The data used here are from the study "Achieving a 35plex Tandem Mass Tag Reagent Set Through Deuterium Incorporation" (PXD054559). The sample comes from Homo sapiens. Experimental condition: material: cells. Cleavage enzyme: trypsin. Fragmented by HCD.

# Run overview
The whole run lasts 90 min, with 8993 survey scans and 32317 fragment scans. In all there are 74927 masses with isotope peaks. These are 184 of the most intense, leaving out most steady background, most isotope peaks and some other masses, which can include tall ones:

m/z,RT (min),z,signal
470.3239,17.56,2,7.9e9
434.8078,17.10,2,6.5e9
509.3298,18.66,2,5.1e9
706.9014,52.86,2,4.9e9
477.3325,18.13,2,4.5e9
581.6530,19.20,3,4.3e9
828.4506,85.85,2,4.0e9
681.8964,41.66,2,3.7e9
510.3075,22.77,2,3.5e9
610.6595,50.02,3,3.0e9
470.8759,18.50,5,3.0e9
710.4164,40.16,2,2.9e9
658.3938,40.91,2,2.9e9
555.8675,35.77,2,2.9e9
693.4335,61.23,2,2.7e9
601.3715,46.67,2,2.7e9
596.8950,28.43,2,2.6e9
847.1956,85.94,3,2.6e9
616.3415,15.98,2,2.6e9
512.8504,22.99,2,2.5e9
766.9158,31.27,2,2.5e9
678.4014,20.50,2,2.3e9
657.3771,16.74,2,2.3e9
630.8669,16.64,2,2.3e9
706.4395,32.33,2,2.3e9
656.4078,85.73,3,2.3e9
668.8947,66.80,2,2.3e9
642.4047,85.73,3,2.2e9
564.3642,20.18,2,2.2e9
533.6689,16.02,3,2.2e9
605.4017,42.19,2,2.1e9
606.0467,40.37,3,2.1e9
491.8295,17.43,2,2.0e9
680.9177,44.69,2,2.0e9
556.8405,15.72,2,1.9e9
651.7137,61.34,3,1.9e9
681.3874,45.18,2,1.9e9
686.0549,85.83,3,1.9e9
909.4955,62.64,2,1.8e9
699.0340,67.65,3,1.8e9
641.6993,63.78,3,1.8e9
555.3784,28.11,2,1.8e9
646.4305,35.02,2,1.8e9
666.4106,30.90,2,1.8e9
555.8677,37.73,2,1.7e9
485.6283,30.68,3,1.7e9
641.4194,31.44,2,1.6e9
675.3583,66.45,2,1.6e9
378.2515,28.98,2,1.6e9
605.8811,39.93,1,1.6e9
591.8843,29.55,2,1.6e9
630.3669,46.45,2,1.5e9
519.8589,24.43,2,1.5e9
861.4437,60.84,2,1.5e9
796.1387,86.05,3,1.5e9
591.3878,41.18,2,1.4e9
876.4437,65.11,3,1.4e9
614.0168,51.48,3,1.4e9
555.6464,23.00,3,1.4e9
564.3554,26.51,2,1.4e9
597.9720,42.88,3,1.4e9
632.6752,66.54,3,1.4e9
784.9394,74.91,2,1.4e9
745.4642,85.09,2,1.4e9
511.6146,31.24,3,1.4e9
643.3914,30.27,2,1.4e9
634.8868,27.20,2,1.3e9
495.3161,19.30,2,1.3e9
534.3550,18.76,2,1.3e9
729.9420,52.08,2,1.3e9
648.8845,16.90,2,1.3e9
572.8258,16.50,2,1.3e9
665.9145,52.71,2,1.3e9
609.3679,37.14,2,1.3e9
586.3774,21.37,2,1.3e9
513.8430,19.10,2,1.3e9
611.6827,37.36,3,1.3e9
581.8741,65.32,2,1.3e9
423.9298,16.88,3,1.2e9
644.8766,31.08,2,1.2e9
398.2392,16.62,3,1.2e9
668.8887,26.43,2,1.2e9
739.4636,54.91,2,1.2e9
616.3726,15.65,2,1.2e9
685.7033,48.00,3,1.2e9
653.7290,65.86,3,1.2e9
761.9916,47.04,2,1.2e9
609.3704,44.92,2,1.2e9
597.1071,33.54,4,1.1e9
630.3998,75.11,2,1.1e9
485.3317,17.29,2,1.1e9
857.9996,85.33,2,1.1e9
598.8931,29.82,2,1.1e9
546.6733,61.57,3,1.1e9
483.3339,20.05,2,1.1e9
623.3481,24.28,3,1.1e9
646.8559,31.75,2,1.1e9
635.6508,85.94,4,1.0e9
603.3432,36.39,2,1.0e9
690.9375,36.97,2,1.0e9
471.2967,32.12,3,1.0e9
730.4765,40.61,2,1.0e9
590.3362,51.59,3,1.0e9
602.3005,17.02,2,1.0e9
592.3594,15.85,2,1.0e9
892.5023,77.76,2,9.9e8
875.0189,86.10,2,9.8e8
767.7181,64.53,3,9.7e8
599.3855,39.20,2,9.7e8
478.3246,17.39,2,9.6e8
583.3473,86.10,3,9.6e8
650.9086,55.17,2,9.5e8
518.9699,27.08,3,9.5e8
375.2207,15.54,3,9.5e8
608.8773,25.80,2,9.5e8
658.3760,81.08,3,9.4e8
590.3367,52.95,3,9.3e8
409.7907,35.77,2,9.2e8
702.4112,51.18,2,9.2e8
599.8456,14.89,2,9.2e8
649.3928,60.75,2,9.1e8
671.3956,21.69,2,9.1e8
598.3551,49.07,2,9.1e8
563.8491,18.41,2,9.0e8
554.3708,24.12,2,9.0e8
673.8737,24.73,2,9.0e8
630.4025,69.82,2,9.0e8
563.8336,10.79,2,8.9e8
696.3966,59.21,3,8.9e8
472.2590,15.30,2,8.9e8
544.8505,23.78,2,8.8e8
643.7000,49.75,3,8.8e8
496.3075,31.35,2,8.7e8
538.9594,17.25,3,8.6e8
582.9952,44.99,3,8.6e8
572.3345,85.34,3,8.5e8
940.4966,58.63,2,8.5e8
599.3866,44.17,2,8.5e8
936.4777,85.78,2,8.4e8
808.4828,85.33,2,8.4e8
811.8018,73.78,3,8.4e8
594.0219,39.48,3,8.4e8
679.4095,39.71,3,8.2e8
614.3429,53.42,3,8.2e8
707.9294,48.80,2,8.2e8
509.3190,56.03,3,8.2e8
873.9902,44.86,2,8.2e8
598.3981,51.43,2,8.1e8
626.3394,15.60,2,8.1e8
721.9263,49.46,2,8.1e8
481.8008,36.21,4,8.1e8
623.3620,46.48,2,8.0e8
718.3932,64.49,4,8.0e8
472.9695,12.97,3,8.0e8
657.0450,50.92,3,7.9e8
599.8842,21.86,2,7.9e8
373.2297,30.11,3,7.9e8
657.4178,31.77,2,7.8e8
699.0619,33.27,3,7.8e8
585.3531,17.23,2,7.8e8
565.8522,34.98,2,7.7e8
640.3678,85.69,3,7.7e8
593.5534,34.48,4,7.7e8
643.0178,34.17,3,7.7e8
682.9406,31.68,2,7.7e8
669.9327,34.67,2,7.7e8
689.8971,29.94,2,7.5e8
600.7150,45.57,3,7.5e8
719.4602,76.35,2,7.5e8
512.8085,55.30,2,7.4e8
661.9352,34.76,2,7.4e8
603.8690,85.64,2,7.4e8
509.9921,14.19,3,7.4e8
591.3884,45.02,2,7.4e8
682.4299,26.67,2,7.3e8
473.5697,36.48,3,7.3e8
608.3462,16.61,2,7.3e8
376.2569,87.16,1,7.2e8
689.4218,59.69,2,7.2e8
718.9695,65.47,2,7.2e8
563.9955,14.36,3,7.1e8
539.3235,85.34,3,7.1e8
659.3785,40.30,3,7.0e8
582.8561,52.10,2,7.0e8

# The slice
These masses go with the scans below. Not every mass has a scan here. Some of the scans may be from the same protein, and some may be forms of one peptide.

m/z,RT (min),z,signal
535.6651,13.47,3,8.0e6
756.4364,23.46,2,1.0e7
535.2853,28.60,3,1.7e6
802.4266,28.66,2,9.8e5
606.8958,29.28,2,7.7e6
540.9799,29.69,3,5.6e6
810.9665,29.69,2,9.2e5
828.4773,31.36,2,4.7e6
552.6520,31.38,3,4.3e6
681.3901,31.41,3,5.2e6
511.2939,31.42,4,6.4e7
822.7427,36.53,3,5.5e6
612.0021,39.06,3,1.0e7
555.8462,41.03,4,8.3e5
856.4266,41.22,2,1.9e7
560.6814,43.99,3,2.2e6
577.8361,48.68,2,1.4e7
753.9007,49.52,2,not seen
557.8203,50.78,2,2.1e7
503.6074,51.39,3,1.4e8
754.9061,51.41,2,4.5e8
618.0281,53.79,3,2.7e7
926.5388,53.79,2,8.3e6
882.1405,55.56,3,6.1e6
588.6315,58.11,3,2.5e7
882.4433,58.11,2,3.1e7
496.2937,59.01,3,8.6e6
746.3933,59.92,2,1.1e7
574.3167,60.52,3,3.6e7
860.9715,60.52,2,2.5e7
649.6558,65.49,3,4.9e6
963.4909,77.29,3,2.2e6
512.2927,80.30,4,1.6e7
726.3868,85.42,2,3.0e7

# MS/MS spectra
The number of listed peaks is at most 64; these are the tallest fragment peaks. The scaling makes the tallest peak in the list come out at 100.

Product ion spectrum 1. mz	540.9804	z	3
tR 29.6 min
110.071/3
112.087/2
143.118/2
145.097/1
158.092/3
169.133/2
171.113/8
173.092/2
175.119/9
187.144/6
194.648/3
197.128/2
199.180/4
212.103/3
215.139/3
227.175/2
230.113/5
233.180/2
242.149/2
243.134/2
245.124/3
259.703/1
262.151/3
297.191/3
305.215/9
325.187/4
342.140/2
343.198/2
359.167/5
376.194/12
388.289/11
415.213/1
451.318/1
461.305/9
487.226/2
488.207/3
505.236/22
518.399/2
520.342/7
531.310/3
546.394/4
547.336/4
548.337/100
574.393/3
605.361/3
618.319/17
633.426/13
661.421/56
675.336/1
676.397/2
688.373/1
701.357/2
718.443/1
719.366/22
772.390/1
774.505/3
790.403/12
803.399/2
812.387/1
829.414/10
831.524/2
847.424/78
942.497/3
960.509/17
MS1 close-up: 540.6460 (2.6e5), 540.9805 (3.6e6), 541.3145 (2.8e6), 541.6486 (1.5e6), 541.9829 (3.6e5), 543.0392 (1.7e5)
What each peak is:
mz,ion
175.119,y1+ +R
262.151,y2+ +S
376.194,y3+ +N
505.236,y4+ +E
618.319,y5+ +I
719.366,y6+ +T
790.403,y7+ +A
847.424,y8+ +G
960.509,y9+ +L
548.337,b2+ +DK[+304.2071]
661.421,b3+ +I
774.505,b4+ +L
831.524,b5+ +G
158.092,y1-NH3+
245.124,y2-NH3+
359.167,y3-NH3+
487.226,y4-H2O+
488.207,y4-NH3+
701.357,y6-H2O+
772.390,y7-H2O+
829.414,y8-H2O+
415.213,y8-H2O++
942.497,y9-H2O+
531.310,b2-NH3+
520.342,a2+
633.426,a3+
143.118,internal LG-CO
145.097,internal AT-CO
171.113,internal LG
173.092,internal AT
187.144,internal TI-CO
197.128,internal TI-H2O
199.180,internal IL-CO
212.103,internal GAT-H2O
215.139,internal TI
227.175,internal IL
230.113,internal GAT
242.149,internal LGA
243.134,internal IE
343.198,internal LGAT
518.399,internal K[+304.2071]I-CO
546.394,internal K[+304.2071]I
112.087,imm(R-NH3)
305.215,intact tag
Sequence: DK[+304.2071]ILGATIENSR
ID confidence: near certain, 99%

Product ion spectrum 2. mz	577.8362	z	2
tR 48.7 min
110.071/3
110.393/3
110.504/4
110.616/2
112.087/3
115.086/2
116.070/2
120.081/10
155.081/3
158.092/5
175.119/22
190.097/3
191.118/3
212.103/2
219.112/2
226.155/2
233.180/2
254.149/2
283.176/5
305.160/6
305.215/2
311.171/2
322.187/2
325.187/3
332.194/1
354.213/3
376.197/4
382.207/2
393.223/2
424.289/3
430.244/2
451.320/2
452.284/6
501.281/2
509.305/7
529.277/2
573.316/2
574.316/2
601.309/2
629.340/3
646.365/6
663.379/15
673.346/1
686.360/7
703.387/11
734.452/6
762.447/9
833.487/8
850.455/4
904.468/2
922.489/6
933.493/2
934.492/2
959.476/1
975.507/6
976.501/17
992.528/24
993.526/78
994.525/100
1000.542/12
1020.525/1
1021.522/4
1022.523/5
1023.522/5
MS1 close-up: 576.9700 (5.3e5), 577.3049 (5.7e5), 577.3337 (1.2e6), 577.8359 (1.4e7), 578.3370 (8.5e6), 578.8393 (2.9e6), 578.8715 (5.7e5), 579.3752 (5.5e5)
What each peak is:
mz,ion
175.119,y1+ +R
322.187,y2+ +F
393.223,y3+ +A
646.365,y6+ +PGV
703.387,y7+ +G
452.284,b1+ +[+304.2071]-F
509.305,b2+ +G
663.379,b4+ +PG
762.447,b5+ +V
833.487,b6+ +A
158.092,y1-NH3+
305.160,y2-NH3+
376.197,y3-NH3+
629.340,y6-NH3+
686.360,y7-NH3+
424.289,a1+
734.452,a5+
212.103,internal GPG
254.149,internal PGV
311.171,internal GPGV
325.187,internal PGVA
112.087,imm(R-NH3)
120.081,imm(F)
305.215,intact tag
Sequence: [+304.2071]-FGPGVAFR
ID confidence: near certain, 99%

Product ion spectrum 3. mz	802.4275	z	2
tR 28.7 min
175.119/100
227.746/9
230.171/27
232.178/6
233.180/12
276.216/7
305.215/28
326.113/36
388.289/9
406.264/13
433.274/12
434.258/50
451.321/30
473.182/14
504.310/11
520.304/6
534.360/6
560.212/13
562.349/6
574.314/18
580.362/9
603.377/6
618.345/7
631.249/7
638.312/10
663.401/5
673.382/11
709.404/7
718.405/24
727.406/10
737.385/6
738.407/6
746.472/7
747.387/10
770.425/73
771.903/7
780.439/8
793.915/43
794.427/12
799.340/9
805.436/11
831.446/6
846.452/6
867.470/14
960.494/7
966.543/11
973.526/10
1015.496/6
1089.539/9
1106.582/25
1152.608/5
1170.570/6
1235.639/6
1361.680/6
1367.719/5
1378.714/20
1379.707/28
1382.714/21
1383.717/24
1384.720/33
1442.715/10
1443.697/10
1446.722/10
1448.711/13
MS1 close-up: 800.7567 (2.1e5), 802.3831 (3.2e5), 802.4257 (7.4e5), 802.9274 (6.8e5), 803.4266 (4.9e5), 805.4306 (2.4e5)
What each peak is:
mz,ion
451.321,y1+ +K[+304.2071]
580.362,y2+ +E
709.404,y3+ +E
780.439,y4+ +A
867.470,y5+ +S
966.543,y6+ +V
1152.608,y8+ +AD
638.312,b3+ +[+304.2071]-M[+15.9949]AD
737.385,b4+ +V
562.349,y2-H2O+
574.314,b3-CH4SO+
673.382,b4-CH4SO+
960.494,b7-CH4SO+
1089.539,b8-CH4SO+
770.425,prec-CH4SO++
793.915,prec-NH3++
305.215,intact tag
Sequence: [+304.2071]-M[+15.9949]ADVSAEEK[+304.2071]
ID confidence: near certain, 99%

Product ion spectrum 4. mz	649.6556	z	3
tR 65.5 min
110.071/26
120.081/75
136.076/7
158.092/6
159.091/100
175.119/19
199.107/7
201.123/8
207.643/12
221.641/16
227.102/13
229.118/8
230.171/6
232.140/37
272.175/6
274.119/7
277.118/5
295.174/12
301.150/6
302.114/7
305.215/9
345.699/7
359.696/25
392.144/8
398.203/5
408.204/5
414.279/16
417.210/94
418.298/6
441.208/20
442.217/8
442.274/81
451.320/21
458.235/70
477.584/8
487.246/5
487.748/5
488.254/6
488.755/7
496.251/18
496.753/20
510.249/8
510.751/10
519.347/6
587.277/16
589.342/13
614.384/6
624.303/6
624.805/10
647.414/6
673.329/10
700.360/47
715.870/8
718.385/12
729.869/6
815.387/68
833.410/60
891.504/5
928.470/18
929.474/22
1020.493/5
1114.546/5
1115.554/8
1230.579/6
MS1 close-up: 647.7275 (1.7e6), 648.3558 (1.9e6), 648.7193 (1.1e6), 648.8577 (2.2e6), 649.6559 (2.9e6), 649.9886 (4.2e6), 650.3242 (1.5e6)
What each peak is:
mz,ion
175.119,y1+ +R
232.140,y2+ +G
458.235,y4+ +PE
587.277,y5+ +E
700.360,y6+ +L
815.387,y7+ +D
928.470,y8+ +I
1114.546,y9+ +W
442.274,b1+ +[+304.2071]-H
221.641,b1++
589.342,b2+ +F
295.174,b2++
718.385,b3+ +E
359.696,b3++
833.410,b4+ +D
417.210,b4++
510.249,b5++ +W
624.303,b7++ +ID
158.092,y1-NH3+
441.208,y4-NH3+
414.279,a1+
199.107,internal EP-CO
201.123,internal ID-CO
227.102,internal EP
229.118,internal ID
274.119,internal DW-CO
277.118,internal FE
302.114,internal DW
392.144,internal FED
110.071,imm(H)
120.081,imm(F)
159.091,imm(W)
305.215,intact tag
510.751,b5++ isotope
Sequence: [+304.2071]-HFEDWIDLEPEGR
ID confidence: near certain, 99%

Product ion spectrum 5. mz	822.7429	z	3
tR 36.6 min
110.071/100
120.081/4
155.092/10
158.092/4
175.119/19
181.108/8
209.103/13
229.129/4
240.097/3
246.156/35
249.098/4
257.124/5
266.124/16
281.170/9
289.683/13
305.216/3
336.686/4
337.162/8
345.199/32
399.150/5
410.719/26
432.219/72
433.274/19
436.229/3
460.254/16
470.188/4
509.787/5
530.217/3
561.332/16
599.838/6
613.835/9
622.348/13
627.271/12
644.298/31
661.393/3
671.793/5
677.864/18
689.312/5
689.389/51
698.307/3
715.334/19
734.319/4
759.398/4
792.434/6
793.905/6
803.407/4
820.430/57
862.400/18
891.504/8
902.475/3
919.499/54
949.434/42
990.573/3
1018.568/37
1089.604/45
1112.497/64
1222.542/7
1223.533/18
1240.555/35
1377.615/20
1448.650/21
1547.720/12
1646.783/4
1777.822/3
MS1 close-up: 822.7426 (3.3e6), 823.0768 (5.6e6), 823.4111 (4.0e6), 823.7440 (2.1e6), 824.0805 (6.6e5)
What each peak is:
mz,ion
175.119,y1+ +R
246.156,y2+ +A
432.219,y4+ +GE
644.298,y6+ +PD
715.334,y7+ +A
862.400,y8+ +F
949.434,y9+ +S
1112.497,y10+ +Y
1240.555,y11+ +Q
1377.615,y12+ +H
689.312,y12++
1448.650,y13+ +A
1547.720,y14+ +V
1646.783,y15+ +V
1777.822,y16+ +M
433.274,b1+ +[+304.2071]-Q
561.332,b2+ +Q
689.389,b3+ +Q
820.430,b4+ +M
919.499,b5+ +V
1018.568,b6+ +V
1089.604,b7+ +A
613.835,b8++ +H
677.864,b9++ +Q
759.398,b10++ +Y
158.092,y1-NH3+
229.129,y2-NH3+
530.217,y5-NH3+
627.271,y6-NH3+
698.307,y7-NH3+
1222.542,y11-H2O+
1223.533,y11-NH3+
803.407,b4-NH3+
902.475,b5-NH3+
793.905,b11-H2O++
661.393,a3+
792.434,a4+
891.504,a5+
990.573,a6+
181.108,internal AH-CO
209.103,internal AH
257.124,internal QQ
266.124,internal HQ
337.162,internal AHQ
399.150,internal PDGE
436.229,internal VAHQ
470.188,internal PDGEA
110.071,imm(H)
120.081,imm(F)
305.216,intact tag
Sequence: [+304.2071]-QQQMVVAHQYSFAPDGEAR
ID confidence: near certain, 99%

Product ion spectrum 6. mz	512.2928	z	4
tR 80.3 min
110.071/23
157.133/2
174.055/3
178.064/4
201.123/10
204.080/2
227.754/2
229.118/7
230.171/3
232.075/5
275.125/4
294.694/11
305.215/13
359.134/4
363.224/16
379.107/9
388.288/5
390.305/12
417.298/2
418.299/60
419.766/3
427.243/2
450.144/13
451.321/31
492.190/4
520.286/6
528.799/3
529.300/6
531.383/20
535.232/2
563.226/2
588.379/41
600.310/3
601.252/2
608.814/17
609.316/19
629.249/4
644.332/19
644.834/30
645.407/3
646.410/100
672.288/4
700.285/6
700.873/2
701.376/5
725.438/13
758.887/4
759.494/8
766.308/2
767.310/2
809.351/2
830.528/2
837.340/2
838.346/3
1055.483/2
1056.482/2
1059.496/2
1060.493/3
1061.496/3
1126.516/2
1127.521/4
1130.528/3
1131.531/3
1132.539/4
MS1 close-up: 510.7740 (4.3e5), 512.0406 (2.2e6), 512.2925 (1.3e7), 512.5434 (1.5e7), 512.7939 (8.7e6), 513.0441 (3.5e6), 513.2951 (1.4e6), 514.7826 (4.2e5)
What each peak is:
mz,ion
451.321,y1+ +K[+304.2071]
588.379,y2+ +H
294.694,y2++
725.438,y3+ +H
363.224,y3++
419.766,y4++ +I
528.799,y5++ +W[+31.9898]
608.814,y6++ +C[+57.0215]
644.332,y7++ +A
700.873,y8++ +I
418.299,b1+ +[+304.2071]-L
531.383,b2+ +L
646.410,b3+ +D
759.494,b4+ +I
830.528,b5+ +A
520.286,y5-NH3++
390.305,a1+
201.123,internal LD-CO
204.080,internal AC[+57.0215]-CO
229.118,internal LD
232.075,internal AC[+57.0215]
275.125,internal HH
379.107,internal C[+57.0215]W[+31.9898]
450.144,internal AC[+57.0215]W[+31.9898]
492.190,internal C[+57.0215]W[+31.9898]I
563.226,internal IAC[+57.0215]W[+31.9898]
629.249,internal C[+57.0215]W[+31.9898]IH
110.071,imm(H)
305.215,intact tag
609.316,y6++ isotope
Sequence: [+304.2071]-LLDIAC[+57.0215]W[+31.9898]IHHK[+304.2071]
ID confidence: very likely, 90%

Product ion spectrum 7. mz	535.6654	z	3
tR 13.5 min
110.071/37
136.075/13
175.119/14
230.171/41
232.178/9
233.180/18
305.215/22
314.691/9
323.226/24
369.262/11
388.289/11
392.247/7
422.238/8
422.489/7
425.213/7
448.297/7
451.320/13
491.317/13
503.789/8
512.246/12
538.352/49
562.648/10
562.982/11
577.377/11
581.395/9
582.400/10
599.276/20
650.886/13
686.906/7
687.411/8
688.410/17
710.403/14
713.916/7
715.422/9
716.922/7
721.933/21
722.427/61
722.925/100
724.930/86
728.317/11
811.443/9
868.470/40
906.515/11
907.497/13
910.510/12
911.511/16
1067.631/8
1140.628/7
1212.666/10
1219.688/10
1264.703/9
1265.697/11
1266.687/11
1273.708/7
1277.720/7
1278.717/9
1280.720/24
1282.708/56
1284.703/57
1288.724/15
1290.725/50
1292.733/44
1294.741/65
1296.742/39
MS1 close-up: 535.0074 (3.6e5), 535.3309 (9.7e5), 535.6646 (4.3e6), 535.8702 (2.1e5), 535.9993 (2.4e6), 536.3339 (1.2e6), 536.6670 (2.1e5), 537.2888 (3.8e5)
What each peak is:
mz,ion
451.320,y1+ +K[+304.2071]
538.352,y2+ +S
710.403,y4+ +GD
811.443,y5+ +T
868.470,y6+ +G
369.262,b1++ +[+304.2071]-K[+304.2071]
448.297,b3++ +GT
1067.631,b5+ +GD
305.215,intact tag
Sequence: [+304.2071]-K[+304.2071]GTGDSK[+304.2071]
ID confidence: very likely, 90%

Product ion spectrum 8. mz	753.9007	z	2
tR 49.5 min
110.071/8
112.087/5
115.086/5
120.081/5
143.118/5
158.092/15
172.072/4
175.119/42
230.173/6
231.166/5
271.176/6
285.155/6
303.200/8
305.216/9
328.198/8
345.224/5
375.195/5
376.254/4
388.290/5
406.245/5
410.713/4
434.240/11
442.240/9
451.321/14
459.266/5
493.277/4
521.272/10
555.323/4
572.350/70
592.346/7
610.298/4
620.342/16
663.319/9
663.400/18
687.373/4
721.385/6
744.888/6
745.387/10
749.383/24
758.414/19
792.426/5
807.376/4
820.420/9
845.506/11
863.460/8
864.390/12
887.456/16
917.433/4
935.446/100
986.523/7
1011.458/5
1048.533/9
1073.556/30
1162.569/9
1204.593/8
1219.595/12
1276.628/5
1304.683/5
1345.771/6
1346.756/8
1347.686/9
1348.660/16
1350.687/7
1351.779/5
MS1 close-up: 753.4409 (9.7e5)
What each peak is:
mz,ion
175.119,y1+ +R
345.224,y3+ +GL
459.266,y4+ +N
572.350,y5+ +I
687.373,y6+ +D
758.414,y7+ +A
887.456,y8+ +E
986.523,y9+ +V
521.272,b2+ +[+304.2071]-M[+15.9949]S[-18.0106]
620.342,b3+ +V
749.383,b4+ +E
820.420,b5+ +A
935.446,b6+ +D
1048.533,b7+ +I
1162.569,b8+ +N
1219.595,b9+ +G
158.092,y1-NH3+
271.176,y2-NH3+
328.198,y3-NH3+
442.240,y4-NH3+
555.323,y5-NH3+
917.433,b6-H2O+
493.277,a2+
592.346,a3+
721.385,a4+
792.426,a5+
744.888,prec-H2O++
745.387,prec-NH3++
172.072,internal NG
285.155,internal ING
112.087,imm(R-NH3)
305.216,intact tag
Sequence: [+304.2071]-M[+15.9949]S[-18.0106]VEADINGLR
ID confidence: very likely, 90%

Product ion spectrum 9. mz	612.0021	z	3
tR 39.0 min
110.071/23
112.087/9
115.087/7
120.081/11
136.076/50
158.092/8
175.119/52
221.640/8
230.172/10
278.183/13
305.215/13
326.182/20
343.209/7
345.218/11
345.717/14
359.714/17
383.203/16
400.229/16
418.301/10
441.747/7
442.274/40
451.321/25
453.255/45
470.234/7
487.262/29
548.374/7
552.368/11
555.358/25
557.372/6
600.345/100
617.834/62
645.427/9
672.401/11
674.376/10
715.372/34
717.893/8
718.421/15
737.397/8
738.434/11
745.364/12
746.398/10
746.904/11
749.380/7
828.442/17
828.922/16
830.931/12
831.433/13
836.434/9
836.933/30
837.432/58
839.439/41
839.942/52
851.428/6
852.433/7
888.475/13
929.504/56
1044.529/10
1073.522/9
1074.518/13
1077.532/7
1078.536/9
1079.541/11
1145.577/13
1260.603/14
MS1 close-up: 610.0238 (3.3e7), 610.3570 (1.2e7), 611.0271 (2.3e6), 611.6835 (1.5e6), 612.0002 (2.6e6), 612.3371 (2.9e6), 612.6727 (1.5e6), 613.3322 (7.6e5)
What each peak is:
mz,ion
175.119,y1+ +R
343.209,y3+ +PA
400.229,y4+ +G
487.262,y5+ +S
600.345,y6+ +L
715.372,y7+ +D
929.504,y9+ +TL
1044.529,y10+ +D
1145.577,y11+ +T
1260.603,y12+ +D
418.301,b1+ +[+304.2071]-L
345.218,b3++ +RD
453.255,b5++ +TD
617.834,b8++ +TLD
674.376,b9++ +L
717.893,b10++ +S
746.398,b11++ +G
158.092,y1-NH3+
326.182,y3-NH3+
383.203,y4-NH3+
470.234,y5-NH3+
557.372,b2-NH3+
672.401,b3-NH3+
888.475,b5-NH3+
737.397,b11-H2O++
112.087,imm(R-NH3)
305.215,intact tag
746.904,b11++ isotope
Sequence: [+304.2071]-LRDTDTLDLSGPAR
ID confidence: near certain, 99%

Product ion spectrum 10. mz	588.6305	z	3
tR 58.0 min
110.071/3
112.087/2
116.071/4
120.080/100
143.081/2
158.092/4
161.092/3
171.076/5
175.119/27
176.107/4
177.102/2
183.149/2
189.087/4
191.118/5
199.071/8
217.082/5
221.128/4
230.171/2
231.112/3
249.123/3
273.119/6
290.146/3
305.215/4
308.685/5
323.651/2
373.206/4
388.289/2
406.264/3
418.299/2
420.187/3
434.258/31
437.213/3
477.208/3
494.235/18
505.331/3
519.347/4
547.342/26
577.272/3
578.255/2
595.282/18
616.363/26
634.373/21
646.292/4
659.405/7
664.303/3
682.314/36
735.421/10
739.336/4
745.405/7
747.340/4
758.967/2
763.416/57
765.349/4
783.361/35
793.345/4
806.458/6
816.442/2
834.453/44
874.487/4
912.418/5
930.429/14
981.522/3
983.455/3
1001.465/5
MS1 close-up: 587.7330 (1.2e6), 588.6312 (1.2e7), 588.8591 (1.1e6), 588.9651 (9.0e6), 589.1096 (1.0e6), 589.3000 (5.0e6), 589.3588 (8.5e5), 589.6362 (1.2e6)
What each peak is:
mz,ion
175.119,y1+ +R
290.146,y2+ +D
437.213,y3+ +F
494.235,y4+ +G
595.282,y5+ +T
682.314,y6+ +S
783.361,y7+ +T
930.429,y8+ +F
1001.465,y9+ +A
434.258,b1+ +[+304.2071]-E
547.342,b2+ +I
634.373,b3+ +S
763.416,b4+ +E
834.453,b5+ +A
981.522,b6+ +F
158.092,y1-NH3+
273.119,y2-NH3+
420.187,y3-NH3+
477.208,y4-NH3+
577.272,y5-H2O+
578.255,y5-NH3+
664.303,y6-H2O+
765.349,y7-H2O+
912.418,y8-H2O+
983.455,y9-H2O+
616.363,b3-H2O+
745.405,b4-H2O+
816.442,b5-H2O+
406.264,a1+
519.347,a2+
735.421,a4+
806.458,a5+
161.092,internal TS-CO
171.076,internal TS-H2O
189.087,internal TS
199.071,internal SE-H2O
217.082,internal SE
221.128,internal FT-CO
231.112,internal FT-H2O
249.123,internal FT
112.087,imm(R-NH3)
120.080,imm(F)
305.215,intact tag
Sequence: [+304.2071]-EISEAFTSTGFDR
ID confidence: near certain, 99%

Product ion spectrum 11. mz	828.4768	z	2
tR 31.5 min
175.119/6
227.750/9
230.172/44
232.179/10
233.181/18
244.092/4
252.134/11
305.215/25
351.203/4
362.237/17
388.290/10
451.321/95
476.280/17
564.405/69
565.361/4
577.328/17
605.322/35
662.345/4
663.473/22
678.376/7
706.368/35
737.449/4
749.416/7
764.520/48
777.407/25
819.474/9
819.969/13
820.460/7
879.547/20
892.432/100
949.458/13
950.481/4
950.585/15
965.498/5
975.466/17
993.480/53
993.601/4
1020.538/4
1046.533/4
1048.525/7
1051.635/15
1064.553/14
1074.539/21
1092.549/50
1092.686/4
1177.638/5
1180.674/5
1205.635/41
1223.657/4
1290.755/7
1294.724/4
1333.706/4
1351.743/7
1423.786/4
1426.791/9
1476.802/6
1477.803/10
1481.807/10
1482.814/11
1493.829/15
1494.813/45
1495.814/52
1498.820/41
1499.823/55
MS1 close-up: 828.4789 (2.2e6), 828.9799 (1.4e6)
What each peak is:
mz,ion
451.321,y1+ +K[+304.2071]
564.405,y2+ +L
663.473,y3+ +V
764.520,y4+ +T
879.547,y5+ +D
950.585,y6+ +A
1051.635,y7+ +T
1180.674,y8+ +E
1294.724,y9+ +N
362.237,b1+ +[+304.2071]-G
476.280,b2+ +N
605.322,b3+ +E
706.368,b4+ +T
777.407,b5+ +A
892.432,b6+ +D
993.480,b7+ +T
1092.549,b8+ +V
1205.635,b9+ +L
975.466,b7-H2O+
1074.539,b8-H2O+
577.328,a3+
678.376,a4+
749.416,a5+
1064.553,a8+
1177.638,a9+
819.474,prec-H2O++
819.969,prec-NH3++
244.092,internal NE
305.215,intact tag
Sequence: [+304.2071]-GNETADTVLK[+304.2071]
ID confidence: near certain, 99%

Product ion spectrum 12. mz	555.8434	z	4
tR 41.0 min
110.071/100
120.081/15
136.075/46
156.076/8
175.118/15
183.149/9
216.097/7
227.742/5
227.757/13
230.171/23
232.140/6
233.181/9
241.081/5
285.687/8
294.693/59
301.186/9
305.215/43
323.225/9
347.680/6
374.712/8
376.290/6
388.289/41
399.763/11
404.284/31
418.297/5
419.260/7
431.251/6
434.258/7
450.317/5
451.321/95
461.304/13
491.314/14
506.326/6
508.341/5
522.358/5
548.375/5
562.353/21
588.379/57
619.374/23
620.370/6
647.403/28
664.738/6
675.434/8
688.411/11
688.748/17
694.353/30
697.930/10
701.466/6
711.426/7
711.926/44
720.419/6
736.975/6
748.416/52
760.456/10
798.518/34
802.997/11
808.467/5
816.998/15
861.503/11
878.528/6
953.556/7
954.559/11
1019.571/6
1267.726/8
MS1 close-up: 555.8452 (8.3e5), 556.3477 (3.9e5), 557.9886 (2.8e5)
What each peak is:
mz,ion
451.321,y1+ +K[+304.2071]
588.379,y2+ +H
294.693,y2++
701.466,y3+ +L
798.518,y4+ +P
399.763,y4++
736.975,y7++ +LK[+304.2071]E
404.284,b1+ +[+304.2071]-V
491.314,b2+ +S
619.374,b3+ +Q
748.416,b4+ +E
861.503,b5+ +L
647.403,b6++ +K[+304.2071]
711.926,b7++ +E
760.456,b8++ +P
816.998,b9++ +L
376.290,a1+
720.419,a4+
216.097,internal SQ
562.353,internal K[+304.2071]E
675.434,internal ELK[+304.2071]
110.071,imm(H)
305.215,intact tag
Sequence: [+304.2071]-VSQELK[+304.2071]EPLHK[+304.2071]
ID confidence: near certain, 99%

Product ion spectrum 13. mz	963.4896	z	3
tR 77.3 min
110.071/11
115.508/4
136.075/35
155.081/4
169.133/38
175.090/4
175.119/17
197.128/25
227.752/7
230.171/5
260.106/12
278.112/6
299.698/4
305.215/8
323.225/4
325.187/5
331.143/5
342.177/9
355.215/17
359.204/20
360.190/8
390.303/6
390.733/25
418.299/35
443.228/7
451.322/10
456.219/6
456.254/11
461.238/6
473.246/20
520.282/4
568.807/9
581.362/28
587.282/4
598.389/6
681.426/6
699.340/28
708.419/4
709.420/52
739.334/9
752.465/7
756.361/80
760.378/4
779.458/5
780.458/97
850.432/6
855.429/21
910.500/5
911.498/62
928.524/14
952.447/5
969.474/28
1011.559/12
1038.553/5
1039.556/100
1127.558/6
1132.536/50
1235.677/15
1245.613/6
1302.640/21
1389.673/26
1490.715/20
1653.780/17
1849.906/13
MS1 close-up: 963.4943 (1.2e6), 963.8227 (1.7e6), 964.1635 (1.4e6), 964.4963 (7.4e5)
What each peak is:
mz,ion
175.119,y1+ +R
359.204,y3+ +PS
473.246,y4+ +N
699.340,y6+ +PE
756.361,y7+ +G
855.429,y8+ +V
969.474,y9+ +N
1132.536,y10+ +Y
1245.613,y11+ +I
1302.640,y12+ +G
1389.673,y13+ +S
1490.715,y14+ +T
1653.780,y15+ +Y
1849.906,y17+ +PV
418.299,b1+ +[+304.2071]-L
581.362,b2+ +Y
709.420,b3+ +Q
780.458,b4+ +A
911.498,b5+ +M
1039.556,b6+ +Q
1235.677,b8+ +PV
342.177,y3-NH3+
456.219,y4-NH3+
739.334,y7-NH3+
952.447,y9-NH3+
390.303,a1+
681.426,a3+
752.465,a4+
1011.559,a6+
155.081,internal GP
169.133,internal PV-CO
197.128,internal PV
260.106,internal MQ
278.112,internal YN
325.187,internal QPV
331.143,internal QAM
360.190,internal PVY
461.238,internal PVYT
136.075,imm(Y)
305.215,intact tag
Sequence: [+304.2071]-LYQAMQPVYTSGIYNVGPENPSR
ID confidence: near certain, 99%

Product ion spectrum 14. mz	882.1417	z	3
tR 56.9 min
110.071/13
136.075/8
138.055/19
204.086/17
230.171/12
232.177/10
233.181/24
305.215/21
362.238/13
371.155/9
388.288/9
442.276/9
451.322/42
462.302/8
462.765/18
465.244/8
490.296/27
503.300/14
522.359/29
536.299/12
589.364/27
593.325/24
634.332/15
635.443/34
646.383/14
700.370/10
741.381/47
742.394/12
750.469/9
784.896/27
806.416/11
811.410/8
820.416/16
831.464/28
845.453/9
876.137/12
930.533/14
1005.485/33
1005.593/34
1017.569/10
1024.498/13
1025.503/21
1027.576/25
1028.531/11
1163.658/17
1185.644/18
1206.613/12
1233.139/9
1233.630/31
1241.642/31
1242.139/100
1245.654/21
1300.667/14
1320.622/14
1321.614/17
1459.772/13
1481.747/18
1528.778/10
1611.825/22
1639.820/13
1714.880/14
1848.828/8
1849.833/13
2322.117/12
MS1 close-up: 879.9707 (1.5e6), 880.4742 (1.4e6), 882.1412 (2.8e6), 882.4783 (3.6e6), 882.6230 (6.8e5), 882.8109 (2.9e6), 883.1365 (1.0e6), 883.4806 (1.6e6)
What each peak is:
mz,ion
451.322,y1+ +K[+304.2071]
522.359,y2+ +A
635.443,y3+ +L
750.469,y4+ +D
1005.593,y7+ +PGT
503.300,y7++
1163.658,y9+ +SA
1300.667,y10+ +D[+21.9819]
700.370,y11++ +V
1528.778,y12+ +E
1714.880,y14+ +SV
1028.531,y18++
362.238,b1+ +[+304.2071]-G
490.296,b2+ +Q
589.364,b3+ +V
646.383,b4+ +G
831.464,b6+ +GQ
930.533,b7+ +V
1017.569,b8+ +S
1481.747,b12+
1639.820,b14+ +SA
462.302,a2+
1611.825,a14+
876.137,prec-H2O+++
371.155,internal PGTD
305.215,intact tag
Sequence: [+304.2071]-GQVGGQVSVEVDSAPGTDLAK[+304.2071] with a sodium ion in place of a proton (+21.982 Da) (unlocalised)
ID confidence: very likely, 90%

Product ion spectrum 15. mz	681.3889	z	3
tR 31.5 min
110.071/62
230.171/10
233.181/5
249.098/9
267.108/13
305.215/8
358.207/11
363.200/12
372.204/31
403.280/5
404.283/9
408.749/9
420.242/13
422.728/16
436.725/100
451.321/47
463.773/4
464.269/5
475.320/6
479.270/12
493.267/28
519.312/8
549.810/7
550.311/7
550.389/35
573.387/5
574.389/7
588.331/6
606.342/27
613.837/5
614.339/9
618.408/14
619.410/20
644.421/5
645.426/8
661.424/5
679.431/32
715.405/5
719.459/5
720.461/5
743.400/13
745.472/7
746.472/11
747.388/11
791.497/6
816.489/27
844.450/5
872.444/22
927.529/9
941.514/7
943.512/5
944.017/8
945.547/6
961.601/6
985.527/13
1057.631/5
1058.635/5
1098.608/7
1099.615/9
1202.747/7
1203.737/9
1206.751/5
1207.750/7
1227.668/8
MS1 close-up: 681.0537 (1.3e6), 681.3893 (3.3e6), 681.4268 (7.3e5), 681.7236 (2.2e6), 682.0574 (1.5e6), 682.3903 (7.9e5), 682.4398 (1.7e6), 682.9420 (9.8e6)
What each peak is:
mz,ion
451.321,y1+ +K[+304.2071]
550.389,y2+ +V
679.431,y3+ +E
816.489,y4+ +H
408.749,y4++
1057.631,y6+ +IQ
420.242,b1+ +[+304.2071]-D
519.312,b2+ +V
606.342,b3+ +S
743.400,b4+ +H
372.204,b4++
872.444,b5+ +E
436.725,b5++
985.527,b6+ +I
493.267,b6++
1098.608,b7+ +I
549.810,b7++
613.837,b8++ +Q
661.424,y3-H2O+
927.529,y5-NH3+
463.773,y5-H2O++
464.269,y5-NH3++
588.331,b3-H2O+
363.200,b4-H2O++
715.405,a4+
844.450,a5+
249.098,internal HE-H2O
267.108,internal HE
110.071,imm(H)
305.215,intact tag
550.311,b7++ isotope
1058.635,y6+ isotope
1099.615,b7+ isotope
Sequence: [+304.2071]-DVSHEIIQHEVK[+304.2071]
ID confidence: near certain, 99%

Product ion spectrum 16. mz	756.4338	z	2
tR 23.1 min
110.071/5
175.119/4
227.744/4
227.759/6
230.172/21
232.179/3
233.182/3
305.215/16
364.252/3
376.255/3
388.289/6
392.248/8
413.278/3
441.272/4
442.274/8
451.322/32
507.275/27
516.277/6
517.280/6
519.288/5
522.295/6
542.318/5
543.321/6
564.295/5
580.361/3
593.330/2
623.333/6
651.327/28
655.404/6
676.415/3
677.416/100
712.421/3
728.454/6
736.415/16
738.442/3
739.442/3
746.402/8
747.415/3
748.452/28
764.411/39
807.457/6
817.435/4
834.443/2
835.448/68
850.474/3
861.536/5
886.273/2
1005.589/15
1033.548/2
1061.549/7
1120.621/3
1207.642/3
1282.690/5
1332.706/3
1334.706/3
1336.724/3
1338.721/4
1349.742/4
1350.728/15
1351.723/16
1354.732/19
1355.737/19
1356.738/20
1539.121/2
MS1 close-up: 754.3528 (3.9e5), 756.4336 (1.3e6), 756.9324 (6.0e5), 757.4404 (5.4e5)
What each peak is:
mz,ion
451.322,y1+ +K[+304.2071]
580.361,y2+ +E
677.416,y3+ +P
748.452,y4+ +A
861.536,y5+ +L
1005.589,y7+ +GS
1120.621,y8+ +D
392.248,b1+ +[+304.2071]-S
507.275,b2+ +D
564.295,b3+ +G
651.327,b4+ +S
764.411,b5+ +L
835.448,b6+ +A
1061.549,b8+ +PE
746.402,b5-H2O+
817.435,b6-H2O+
364.252,a1+
623.333,a4+
736.415,a5+
807.457,a6+
1033.548,a8+
305.215,intact tag
Sequence: [+304.2071]-SDGSLAPEK[+304.2071]
ID confidence: near certain, 99%

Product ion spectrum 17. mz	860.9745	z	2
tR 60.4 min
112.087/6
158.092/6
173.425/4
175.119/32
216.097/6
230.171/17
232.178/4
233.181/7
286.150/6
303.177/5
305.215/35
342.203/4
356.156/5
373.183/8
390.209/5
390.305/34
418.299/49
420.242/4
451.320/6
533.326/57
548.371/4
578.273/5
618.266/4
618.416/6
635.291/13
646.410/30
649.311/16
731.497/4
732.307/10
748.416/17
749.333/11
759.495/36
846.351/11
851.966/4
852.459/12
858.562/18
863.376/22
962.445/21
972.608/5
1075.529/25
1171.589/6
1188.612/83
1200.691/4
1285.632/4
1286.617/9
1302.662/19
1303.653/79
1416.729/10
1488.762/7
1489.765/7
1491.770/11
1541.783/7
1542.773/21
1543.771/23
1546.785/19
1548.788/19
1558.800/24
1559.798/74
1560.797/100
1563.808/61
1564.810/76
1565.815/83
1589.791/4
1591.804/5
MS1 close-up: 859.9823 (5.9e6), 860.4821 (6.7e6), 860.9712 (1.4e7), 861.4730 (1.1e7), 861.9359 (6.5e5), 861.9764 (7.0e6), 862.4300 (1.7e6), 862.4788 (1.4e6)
What each peak is:
mz,ion
175.119,y1+ +R
303.177,y2+ +Q
390.209,y3+ +S
578.273,y5+ +GM
635.291,y6+ +G
749.333,y7+ +N
863.376,y8+ +N
962.445,y9+ +V
1075.529,y10+ +L
1188.612,y11+ +I
1303.653,y12+ +D
418.299,b1+ +[+304.2071]-I
533.326,b2+ +D
646.410,b3+ +I
759.495,b4+ +L
858.562,b5+ +V
972.608,b6+ +N
1200.691,b9+ +NGG
158.092,y1-NH3+
286.150,y2-NH3+
373.183,y3-NH3+
618.266,y6-NH3+
732.307,y7-NH3+
846.351,y8-NH3+
1171.589,y11-NH3+
1285.632,y12-H2O+
1286.617,y12-NH3+
390.305,a1+
618.416,a3+
731.497,a4+
851.966,prec-H2O++
852.459,prec-NH3++
216.097,internal SQ
342.203,internal DIL
112.087,imm(R-NH3)
305.215,intact tag
Sequence: [+304.2071]-IDILVNNGGMSQR
ID confidence: near certain, 99%

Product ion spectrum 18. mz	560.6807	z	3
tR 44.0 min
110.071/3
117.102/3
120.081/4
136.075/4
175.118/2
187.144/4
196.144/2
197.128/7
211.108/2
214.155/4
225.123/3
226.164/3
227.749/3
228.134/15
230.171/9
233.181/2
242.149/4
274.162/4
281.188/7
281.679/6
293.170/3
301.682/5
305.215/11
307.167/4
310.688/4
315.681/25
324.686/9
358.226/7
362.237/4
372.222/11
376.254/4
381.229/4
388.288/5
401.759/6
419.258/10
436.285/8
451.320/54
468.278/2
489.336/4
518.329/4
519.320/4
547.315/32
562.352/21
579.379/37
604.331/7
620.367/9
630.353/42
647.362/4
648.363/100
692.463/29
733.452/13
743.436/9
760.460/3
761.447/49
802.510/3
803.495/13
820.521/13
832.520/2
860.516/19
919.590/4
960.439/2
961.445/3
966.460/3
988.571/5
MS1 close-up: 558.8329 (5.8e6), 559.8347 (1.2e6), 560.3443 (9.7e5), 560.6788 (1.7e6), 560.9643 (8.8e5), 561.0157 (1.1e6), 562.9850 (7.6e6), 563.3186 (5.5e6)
What each peak is:
mz,ion
451.320,y1+ +K[+304.2071]
226.164,y1++
579.379,y2+ +Q
692.463,y3+ +L
820.521,y4+ +Q
919.590,y5+ +V
362.237,b1+ +[+304.2071]-G
419.258,b2+ +G
547.315,b3+ +Q
648.363,b4+ +T
761.447,b5+ +I
860.516,b6+ +V
988.571,b7+ +Q
562.352,y2-NH3+
281.679,y2-NH3++
802.510,y4-H2O+
803.495,y4-NH3+
630.353,b4-H2O+
743.436,b5-H2O+
519.320,a3+
620.367,a4+
733.452,a5+
832.520,a6+
214.155,internal QL-CO
228.134,internal VQ
242.149,internal QL
305.215,intact tag
Sequence: [+304.2071]-GGQTIVQLQK[+304.2071]
ID confidence: near certain, 99%

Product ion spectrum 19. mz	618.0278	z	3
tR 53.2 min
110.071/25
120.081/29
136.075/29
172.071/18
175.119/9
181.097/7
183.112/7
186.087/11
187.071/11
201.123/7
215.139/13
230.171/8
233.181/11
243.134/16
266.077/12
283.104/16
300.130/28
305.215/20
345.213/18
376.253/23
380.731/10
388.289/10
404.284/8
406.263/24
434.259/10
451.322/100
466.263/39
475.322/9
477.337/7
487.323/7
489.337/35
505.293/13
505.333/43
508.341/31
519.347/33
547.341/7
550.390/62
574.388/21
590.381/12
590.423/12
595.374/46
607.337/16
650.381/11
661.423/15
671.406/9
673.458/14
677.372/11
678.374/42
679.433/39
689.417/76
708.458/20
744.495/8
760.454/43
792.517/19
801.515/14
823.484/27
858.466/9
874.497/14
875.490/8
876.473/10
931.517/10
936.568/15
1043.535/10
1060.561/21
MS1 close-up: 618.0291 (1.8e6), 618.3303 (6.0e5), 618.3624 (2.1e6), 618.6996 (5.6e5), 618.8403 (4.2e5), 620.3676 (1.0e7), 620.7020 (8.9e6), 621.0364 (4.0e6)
What each peak is:
mz,ion
451.322,y1+ +K[+304.2071]
550.390,y2+ +V
679.433,y3+ +E
792.517,y4+ +L
376.253,b1+ +[+304.2071]-A
489.337,b2+ +L
689.417,b4+ +EA
760.454,b5+ +A
874.497,b6+ +N
931.517,b7+ +G
1060.561,b8+ +E
661.423,y3-H2O+
671.406,b4-H2O+
1043.535,b8-NH3+
590.381,a3+
305.215,intact tag
Sequence: [+304.2071]-ALEAANGELEVK[+304.2071]
ID confidence: near certain, 99%

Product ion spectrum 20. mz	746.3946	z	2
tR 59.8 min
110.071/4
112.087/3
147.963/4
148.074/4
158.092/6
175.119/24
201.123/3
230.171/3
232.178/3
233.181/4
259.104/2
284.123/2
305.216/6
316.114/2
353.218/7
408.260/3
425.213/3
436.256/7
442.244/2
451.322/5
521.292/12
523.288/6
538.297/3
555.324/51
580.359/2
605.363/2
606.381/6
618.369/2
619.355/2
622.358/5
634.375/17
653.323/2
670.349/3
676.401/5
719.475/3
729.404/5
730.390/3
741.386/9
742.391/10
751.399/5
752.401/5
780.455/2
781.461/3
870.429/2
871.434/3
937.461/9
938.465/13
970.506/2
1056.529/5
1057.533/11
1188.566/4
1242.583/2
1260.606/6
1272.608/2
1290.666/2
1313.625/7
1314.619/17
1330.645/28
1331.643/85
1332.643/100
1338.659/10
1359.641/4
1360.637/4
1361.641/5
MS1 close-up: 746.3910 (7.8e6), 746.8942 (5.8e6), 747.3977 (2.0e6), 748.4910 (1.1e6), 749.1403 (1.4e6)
What each peak is:
mz,ion
175.119,y1+ +R
442.244,y4+ +N[-17.0265]GL
555.324,y5+ +I
670.349,y6+ +D
741.386,y7+ +A
870.429,y8+ +E
1056.529,y10+ +SV
436.256,b1+ +[+304.2071]-M
523.288,b2+ +S
622.358,b3+ +V
751.399,b4+ +E
937.461,b6+ +AD
158.092,y1-NH3+
425.213,y4-NH3+
538.297,y5-NH3+
653.323,y6-NH3+
408.260,a1+
316.114,internal EAD
112.087,imm(R-NH3)
305.216,intact tag
Sequence: [+304.2071]-MSVEADIN[-17.0265]GLR
ID confidence: likely, 70%

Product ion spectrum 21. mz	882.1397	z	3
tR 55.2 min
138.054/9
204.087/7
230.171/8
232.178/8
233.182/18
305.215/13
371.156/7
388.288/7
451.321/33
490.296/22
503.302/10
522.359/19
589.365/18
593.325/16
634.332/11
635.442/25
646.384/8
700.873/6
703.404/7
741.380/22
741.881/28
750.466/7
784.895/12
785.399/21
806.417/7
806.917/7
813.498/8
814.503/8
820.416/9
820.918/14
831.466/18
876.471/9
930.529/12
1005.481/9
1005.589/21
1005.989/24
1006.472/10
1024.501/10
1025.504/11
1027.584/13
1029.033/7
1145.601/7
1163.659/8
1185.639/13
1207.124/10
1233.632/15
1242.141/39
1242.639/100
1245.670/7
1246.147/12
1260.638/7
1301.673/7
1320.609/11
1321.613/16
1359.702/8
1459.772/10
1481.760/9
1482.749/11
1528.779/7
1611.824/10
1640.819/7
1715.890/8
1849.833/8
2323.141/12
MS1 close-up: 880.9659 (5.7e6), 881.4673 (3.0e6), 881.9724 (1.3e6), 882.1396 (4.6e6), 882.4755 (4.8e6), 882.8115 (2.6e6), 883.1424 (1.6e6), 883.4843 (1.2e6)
Same precursor as scan 14, but 2 min earlier. The peaks in common include that scan's y1+, y2+, y3+, y4+, y7+, y7++, y9+ and y12+.
What each peak is:
mz,ion
451.321,y1+ +K[+304.2071]
522.359,y2+ +A
635.442,y3+ +L
750.466,y4+ +D
1005.589,y7+ +PGT
503.302,y7++
1163.659,y9+ +SA
1528.779,y12+ +EVD[+21.9819]
490.296,b2+ +[+304.2071]-GQ
589.365,b3+ +V
646.384,b4+ +G
703.404,b5+ +G
831.466,b6+ +Q
930.529,b7+ +V
1245.670,b10+ +SVE
1481.760,b12+ +VD[+21.9819]
876.471,prec-NH3+++
371.156,internal PGTD
305.215,intact tag
Sequence: [+304.2071]-GQVGGQVSVEVDSAPGTDLAK[+304.2071] with a sodium ion in place of a proton (+21.982 Da); the site is not settled
ID confidence: very likely, 90%

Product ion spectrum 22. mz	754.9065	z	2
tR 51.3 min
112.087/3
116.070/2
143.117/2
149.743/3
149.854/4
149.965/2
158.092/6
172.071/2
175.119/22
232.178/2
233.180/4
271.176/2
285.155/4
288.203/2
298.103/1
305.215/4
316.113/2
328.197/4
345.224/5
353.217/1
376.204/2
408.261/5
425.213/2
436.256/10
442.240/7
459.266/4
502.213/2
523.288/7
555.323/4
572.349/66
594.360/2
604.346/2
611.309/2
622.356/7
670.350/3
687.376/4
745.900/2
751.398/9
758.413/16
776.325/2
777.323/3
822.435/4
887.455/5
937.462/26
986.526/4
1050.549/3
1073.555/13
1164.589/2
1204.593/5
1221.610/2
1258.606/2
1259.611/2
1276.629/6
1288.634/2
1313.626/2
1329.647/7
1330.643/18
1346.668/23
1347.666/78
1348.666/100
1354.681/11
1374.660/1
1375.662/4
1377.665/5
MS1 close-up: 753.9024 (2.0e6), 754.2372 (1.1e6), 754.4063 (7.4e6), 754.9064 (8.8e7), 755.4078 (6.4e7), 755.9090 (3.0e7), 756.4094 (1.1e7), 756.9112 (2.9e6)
Against scan 8, the neutral mass is about 2.01 Da heavier. The peaks in common include scan 8's y1+, y3+, y4+, y5+, y6+, y7+, y8+ and y9+. Moved by the same mass: that scan's b2+ to 523.288, b3+ to 622.356, b4+ to 751.398, b5+ to 822.435, b6+ to 937.462.
What each peak is:
mz,ion
175.119,y1+ +R
288.203,y2+ +L
345.224,y3+ +G
459.266,y4+ +N
572.349,y5+ +I
687.376,y6+ +D
758.413,y7+ +A
887.455,y8+ +E
986.526,y9+ +V
1073.555,y10+ +S
436.256,b1+ +[+304.2071]-M
523.288,b2+ +S
622.356,b3+ +V
751.398,b4+ +E
822.435,b5+ +A
937.462,b6+ +D
1050.549,b7+ +I
1164.589,b8+ +N
1221.610,b9+ +G
158.092,y1-NH3+
271.176,y2-NH3+
328.197,y3-NH3+
442.240,y4-NH3+
555.323,y5-NH3+
670.350,y6-NH3+
604.346,b3-H2O+
1204.593,b9-NH3+
408.261,a1+
594.360,a3+
745.900,prec-H2O++
172.071,internal NG
285.155,internal ING
298.103,internal EAD-H2O
316.113,internal EAD
112.087,imm(R-NH3)
305.215,intact tag
Sequence: [+304.2071]-MSVEADINGLR
ID confidence: near certain, 99%

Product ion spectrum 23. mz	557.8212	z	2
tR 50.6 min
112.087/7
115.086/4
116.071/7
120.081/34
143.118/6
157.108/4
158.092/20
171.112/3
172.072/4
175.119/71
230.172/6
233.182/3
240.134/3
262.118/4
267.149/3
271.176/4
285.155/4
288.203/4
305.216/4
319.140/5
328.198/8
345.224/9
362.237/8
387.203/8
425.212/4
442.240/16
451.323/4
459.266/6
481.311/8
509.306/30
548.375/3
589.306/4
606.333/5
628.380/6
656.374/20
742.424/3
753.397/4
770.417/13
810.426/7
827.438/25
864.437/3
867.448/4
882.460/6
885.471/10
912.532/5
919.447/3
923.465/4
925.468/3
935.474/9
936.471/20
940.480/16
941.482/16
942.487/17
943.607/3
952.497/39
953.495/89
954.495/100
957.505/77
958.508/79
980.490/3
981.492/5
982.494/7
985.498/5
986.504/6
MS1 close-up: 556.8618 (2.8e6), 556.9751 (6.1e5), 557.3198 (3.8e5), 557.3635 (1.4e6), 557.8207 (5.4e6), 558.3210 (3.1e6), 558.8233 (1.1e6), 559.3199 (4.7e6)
What each peak is:
mz,ion
175.119,y1+ +R
288.203,y2+ +L
345.224,y3+ +G
459.266,y4+ +N
606.333,y5+ +F
753.397,y6+ +F
362.237,b1+ +[+304.2071]-G
509.306,b2+ +F
656.374,b3+ +F
770.417,b4+ +N
827.438,b5+ +G
157.108,y1-H2O+
158.092,y1-NH3+
271.176,y2-NH3+
328.198,y3-NH3+
442.240,y4-NH3+
589.306,y5-NH3+
481.311,a2+
628.380,a3+
742.424,a4+
285.155,internal NGL
319.140,internal FNG
112.087,imm(R-NH3)
120.081,imm(F)
305.216,intact tag
Sequence: [+304.2071]-GFFNGLR
ID confidence: near certain, 99%

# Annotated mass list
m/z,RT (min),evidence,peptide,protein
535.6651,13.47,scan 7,[+304.2071]-K[+304.2071]GTGDSK[+304.2071],RBBP6
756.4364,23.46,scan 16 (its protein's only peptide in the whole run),[+304.2071]-SDGSLAPEK[+304.2071],GALK2 (rests on one peptide)
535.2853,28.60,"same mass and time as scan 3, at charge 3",[+304.2071]-M[+15.9949]ADVSAEEK[+304.2071],UBAC1
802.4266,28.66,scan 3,[+304.2071]-M[+15.9949]ADVSAEEK[+304.2071],UBAC1
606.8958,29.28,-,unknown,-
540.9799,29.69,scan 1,DK[+304.2071]ILGATIENSR,KRT19 (or a close relative)
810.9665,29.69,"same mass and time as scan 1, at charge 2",DK[+304.2071]ILGATIENSR,KRT19 (or a close relative)
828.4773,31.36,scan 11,[+304.2071]-GNETADTVLK[+304.2071],VBP1
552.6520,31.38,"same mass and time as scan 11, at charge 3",[+304.2071]-GNETADTVLK[+304.2071],VBP1
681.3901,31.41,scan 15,[+304.2071]-DVSHEIIQHEVK[+304.2071],RBBP6
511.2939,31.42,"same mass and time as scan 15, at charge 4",[+304.2071]-DVSHEIIQHEVK[+304.2071],RBBP6
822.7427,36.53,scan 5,[+304.2071]-QQQMVVAHQYSFAPDGEAR,TNS3
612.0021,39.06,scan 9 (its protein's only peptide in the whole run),[+304.2071]-LRDTDTLDLSGPAR,DHX16 (rests on one peptide)
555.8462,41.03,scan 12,[+304.2071]-VSQELK[+304.2071]EPLHK[+304.2071],BCL2L13
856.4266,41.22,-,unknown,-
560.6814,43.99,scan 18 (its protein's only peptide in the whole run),[+304.2071]-GGQTIVQLQK[+304.2071],NOVA2 (or a close relative) (rests on one peptide)
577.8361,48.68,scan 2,[+304.2071]-FGPGVAFR,KRT19 (or a close relative)
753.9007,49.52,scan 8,[+304.2071]-M[+15.9949]S[-18.0106]VEADINGLR,KRT19 (or a close relative)
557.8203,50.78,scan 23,[+304.2071]-GFFNGLR,DHRS7
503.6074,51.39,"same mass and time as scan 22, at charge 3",[+304.2071]-MSVEADINGLR,KRT19 (or a close relative)
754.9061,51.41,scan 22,[+304.2071]-MSVEADINGLR,KRT19 (or a close relative)
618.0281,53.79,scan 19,[+304.2071]-ALEAANGELEVK[+304.2071],KRT19 (or a close relative)
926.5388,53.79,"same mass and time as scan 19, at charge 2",[+304.2071]-ALEAANGELEVK[+304.2071],KRT19 (or a close relative)
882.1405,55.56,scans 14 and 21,"[+304.2071]-GQVGGQVSVEVDSAPGTDLAK[+304.2071], carrying a sodium ion in place of a proton (+21.982 Da) at an undetermined site",KRT19 (or a close relative)
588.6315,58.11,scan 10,[+304.2071]-EISEAFTSTGFDR,BCL2L13
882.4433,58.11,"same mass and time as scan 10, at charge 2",[+304.2071]-EISEAFTSTGFDR,BCL2L13
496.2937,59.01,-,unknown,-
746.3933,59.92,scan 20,[+304.2071]-MSVEADIN[-17.0265]GLR (uncertain),"KRT19 (or a close relative), if the peptide is right"
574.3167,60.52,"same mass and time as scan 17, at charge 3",[+304.2071]-IDILVNNGGMSQR,DHRS7
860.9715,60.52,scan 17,[+304.2071]-IDILVNNGGMSQR,DHRS7
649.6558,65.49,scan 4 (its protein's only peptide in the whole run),[+304.2071]-HFEDWIDLEPEGR,PRKCE (rests on one peptide)
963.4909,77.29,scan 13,[+304.2071]-LYQAMQPVYTSGIYNVGPENPSR,TNS3
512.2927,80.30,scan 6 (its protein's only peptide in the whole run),[+304.2071]-LLDIAC[+57.0215]W[+31.9898]IHHK[+304.2071],CTSD (rests on one peptide)
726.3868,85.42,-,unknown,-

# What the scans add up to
- Scans 1, 2, 8, 14, 19, 21 and 22: 5 peptides of Keratin, type I cytoskeletal 19 (KRT19, P08727). These scans cover residues 25-32, 100-111, 139-150, 177-187 and 227-247 of its 400 residues. 1 of the peptides could also come from a close relative. Scan 20 may belong here too.
- Scans 5 and 13: 2 peptides of Tensin-3 (TNS3, Q68CZ2). These scans cover residues 203-225 and 592-610 of its 1445 residues.
- Scans 7 and 15: 2 peptides of E3 ubiquitin-protein ligase RBBP6 (RBBP6, Q7Z6E9). These scans cover residues 1379-1390 and 1524-1530 of its 1792 residues.
- Scans 10 and 12: 2 peptides of Bcl-2-like protein 13 (BCL2L13, Q9BXK5). These scans cover residues 73-85 and 111-121 of its 485 residues.
- Scans 17 and 23: 2 peptides of Dehydrogenase/reductase SDR family member 7 (DHRS7, Q9Y394). These scans cover residues 132-144 and 212-218 of its 339 residues.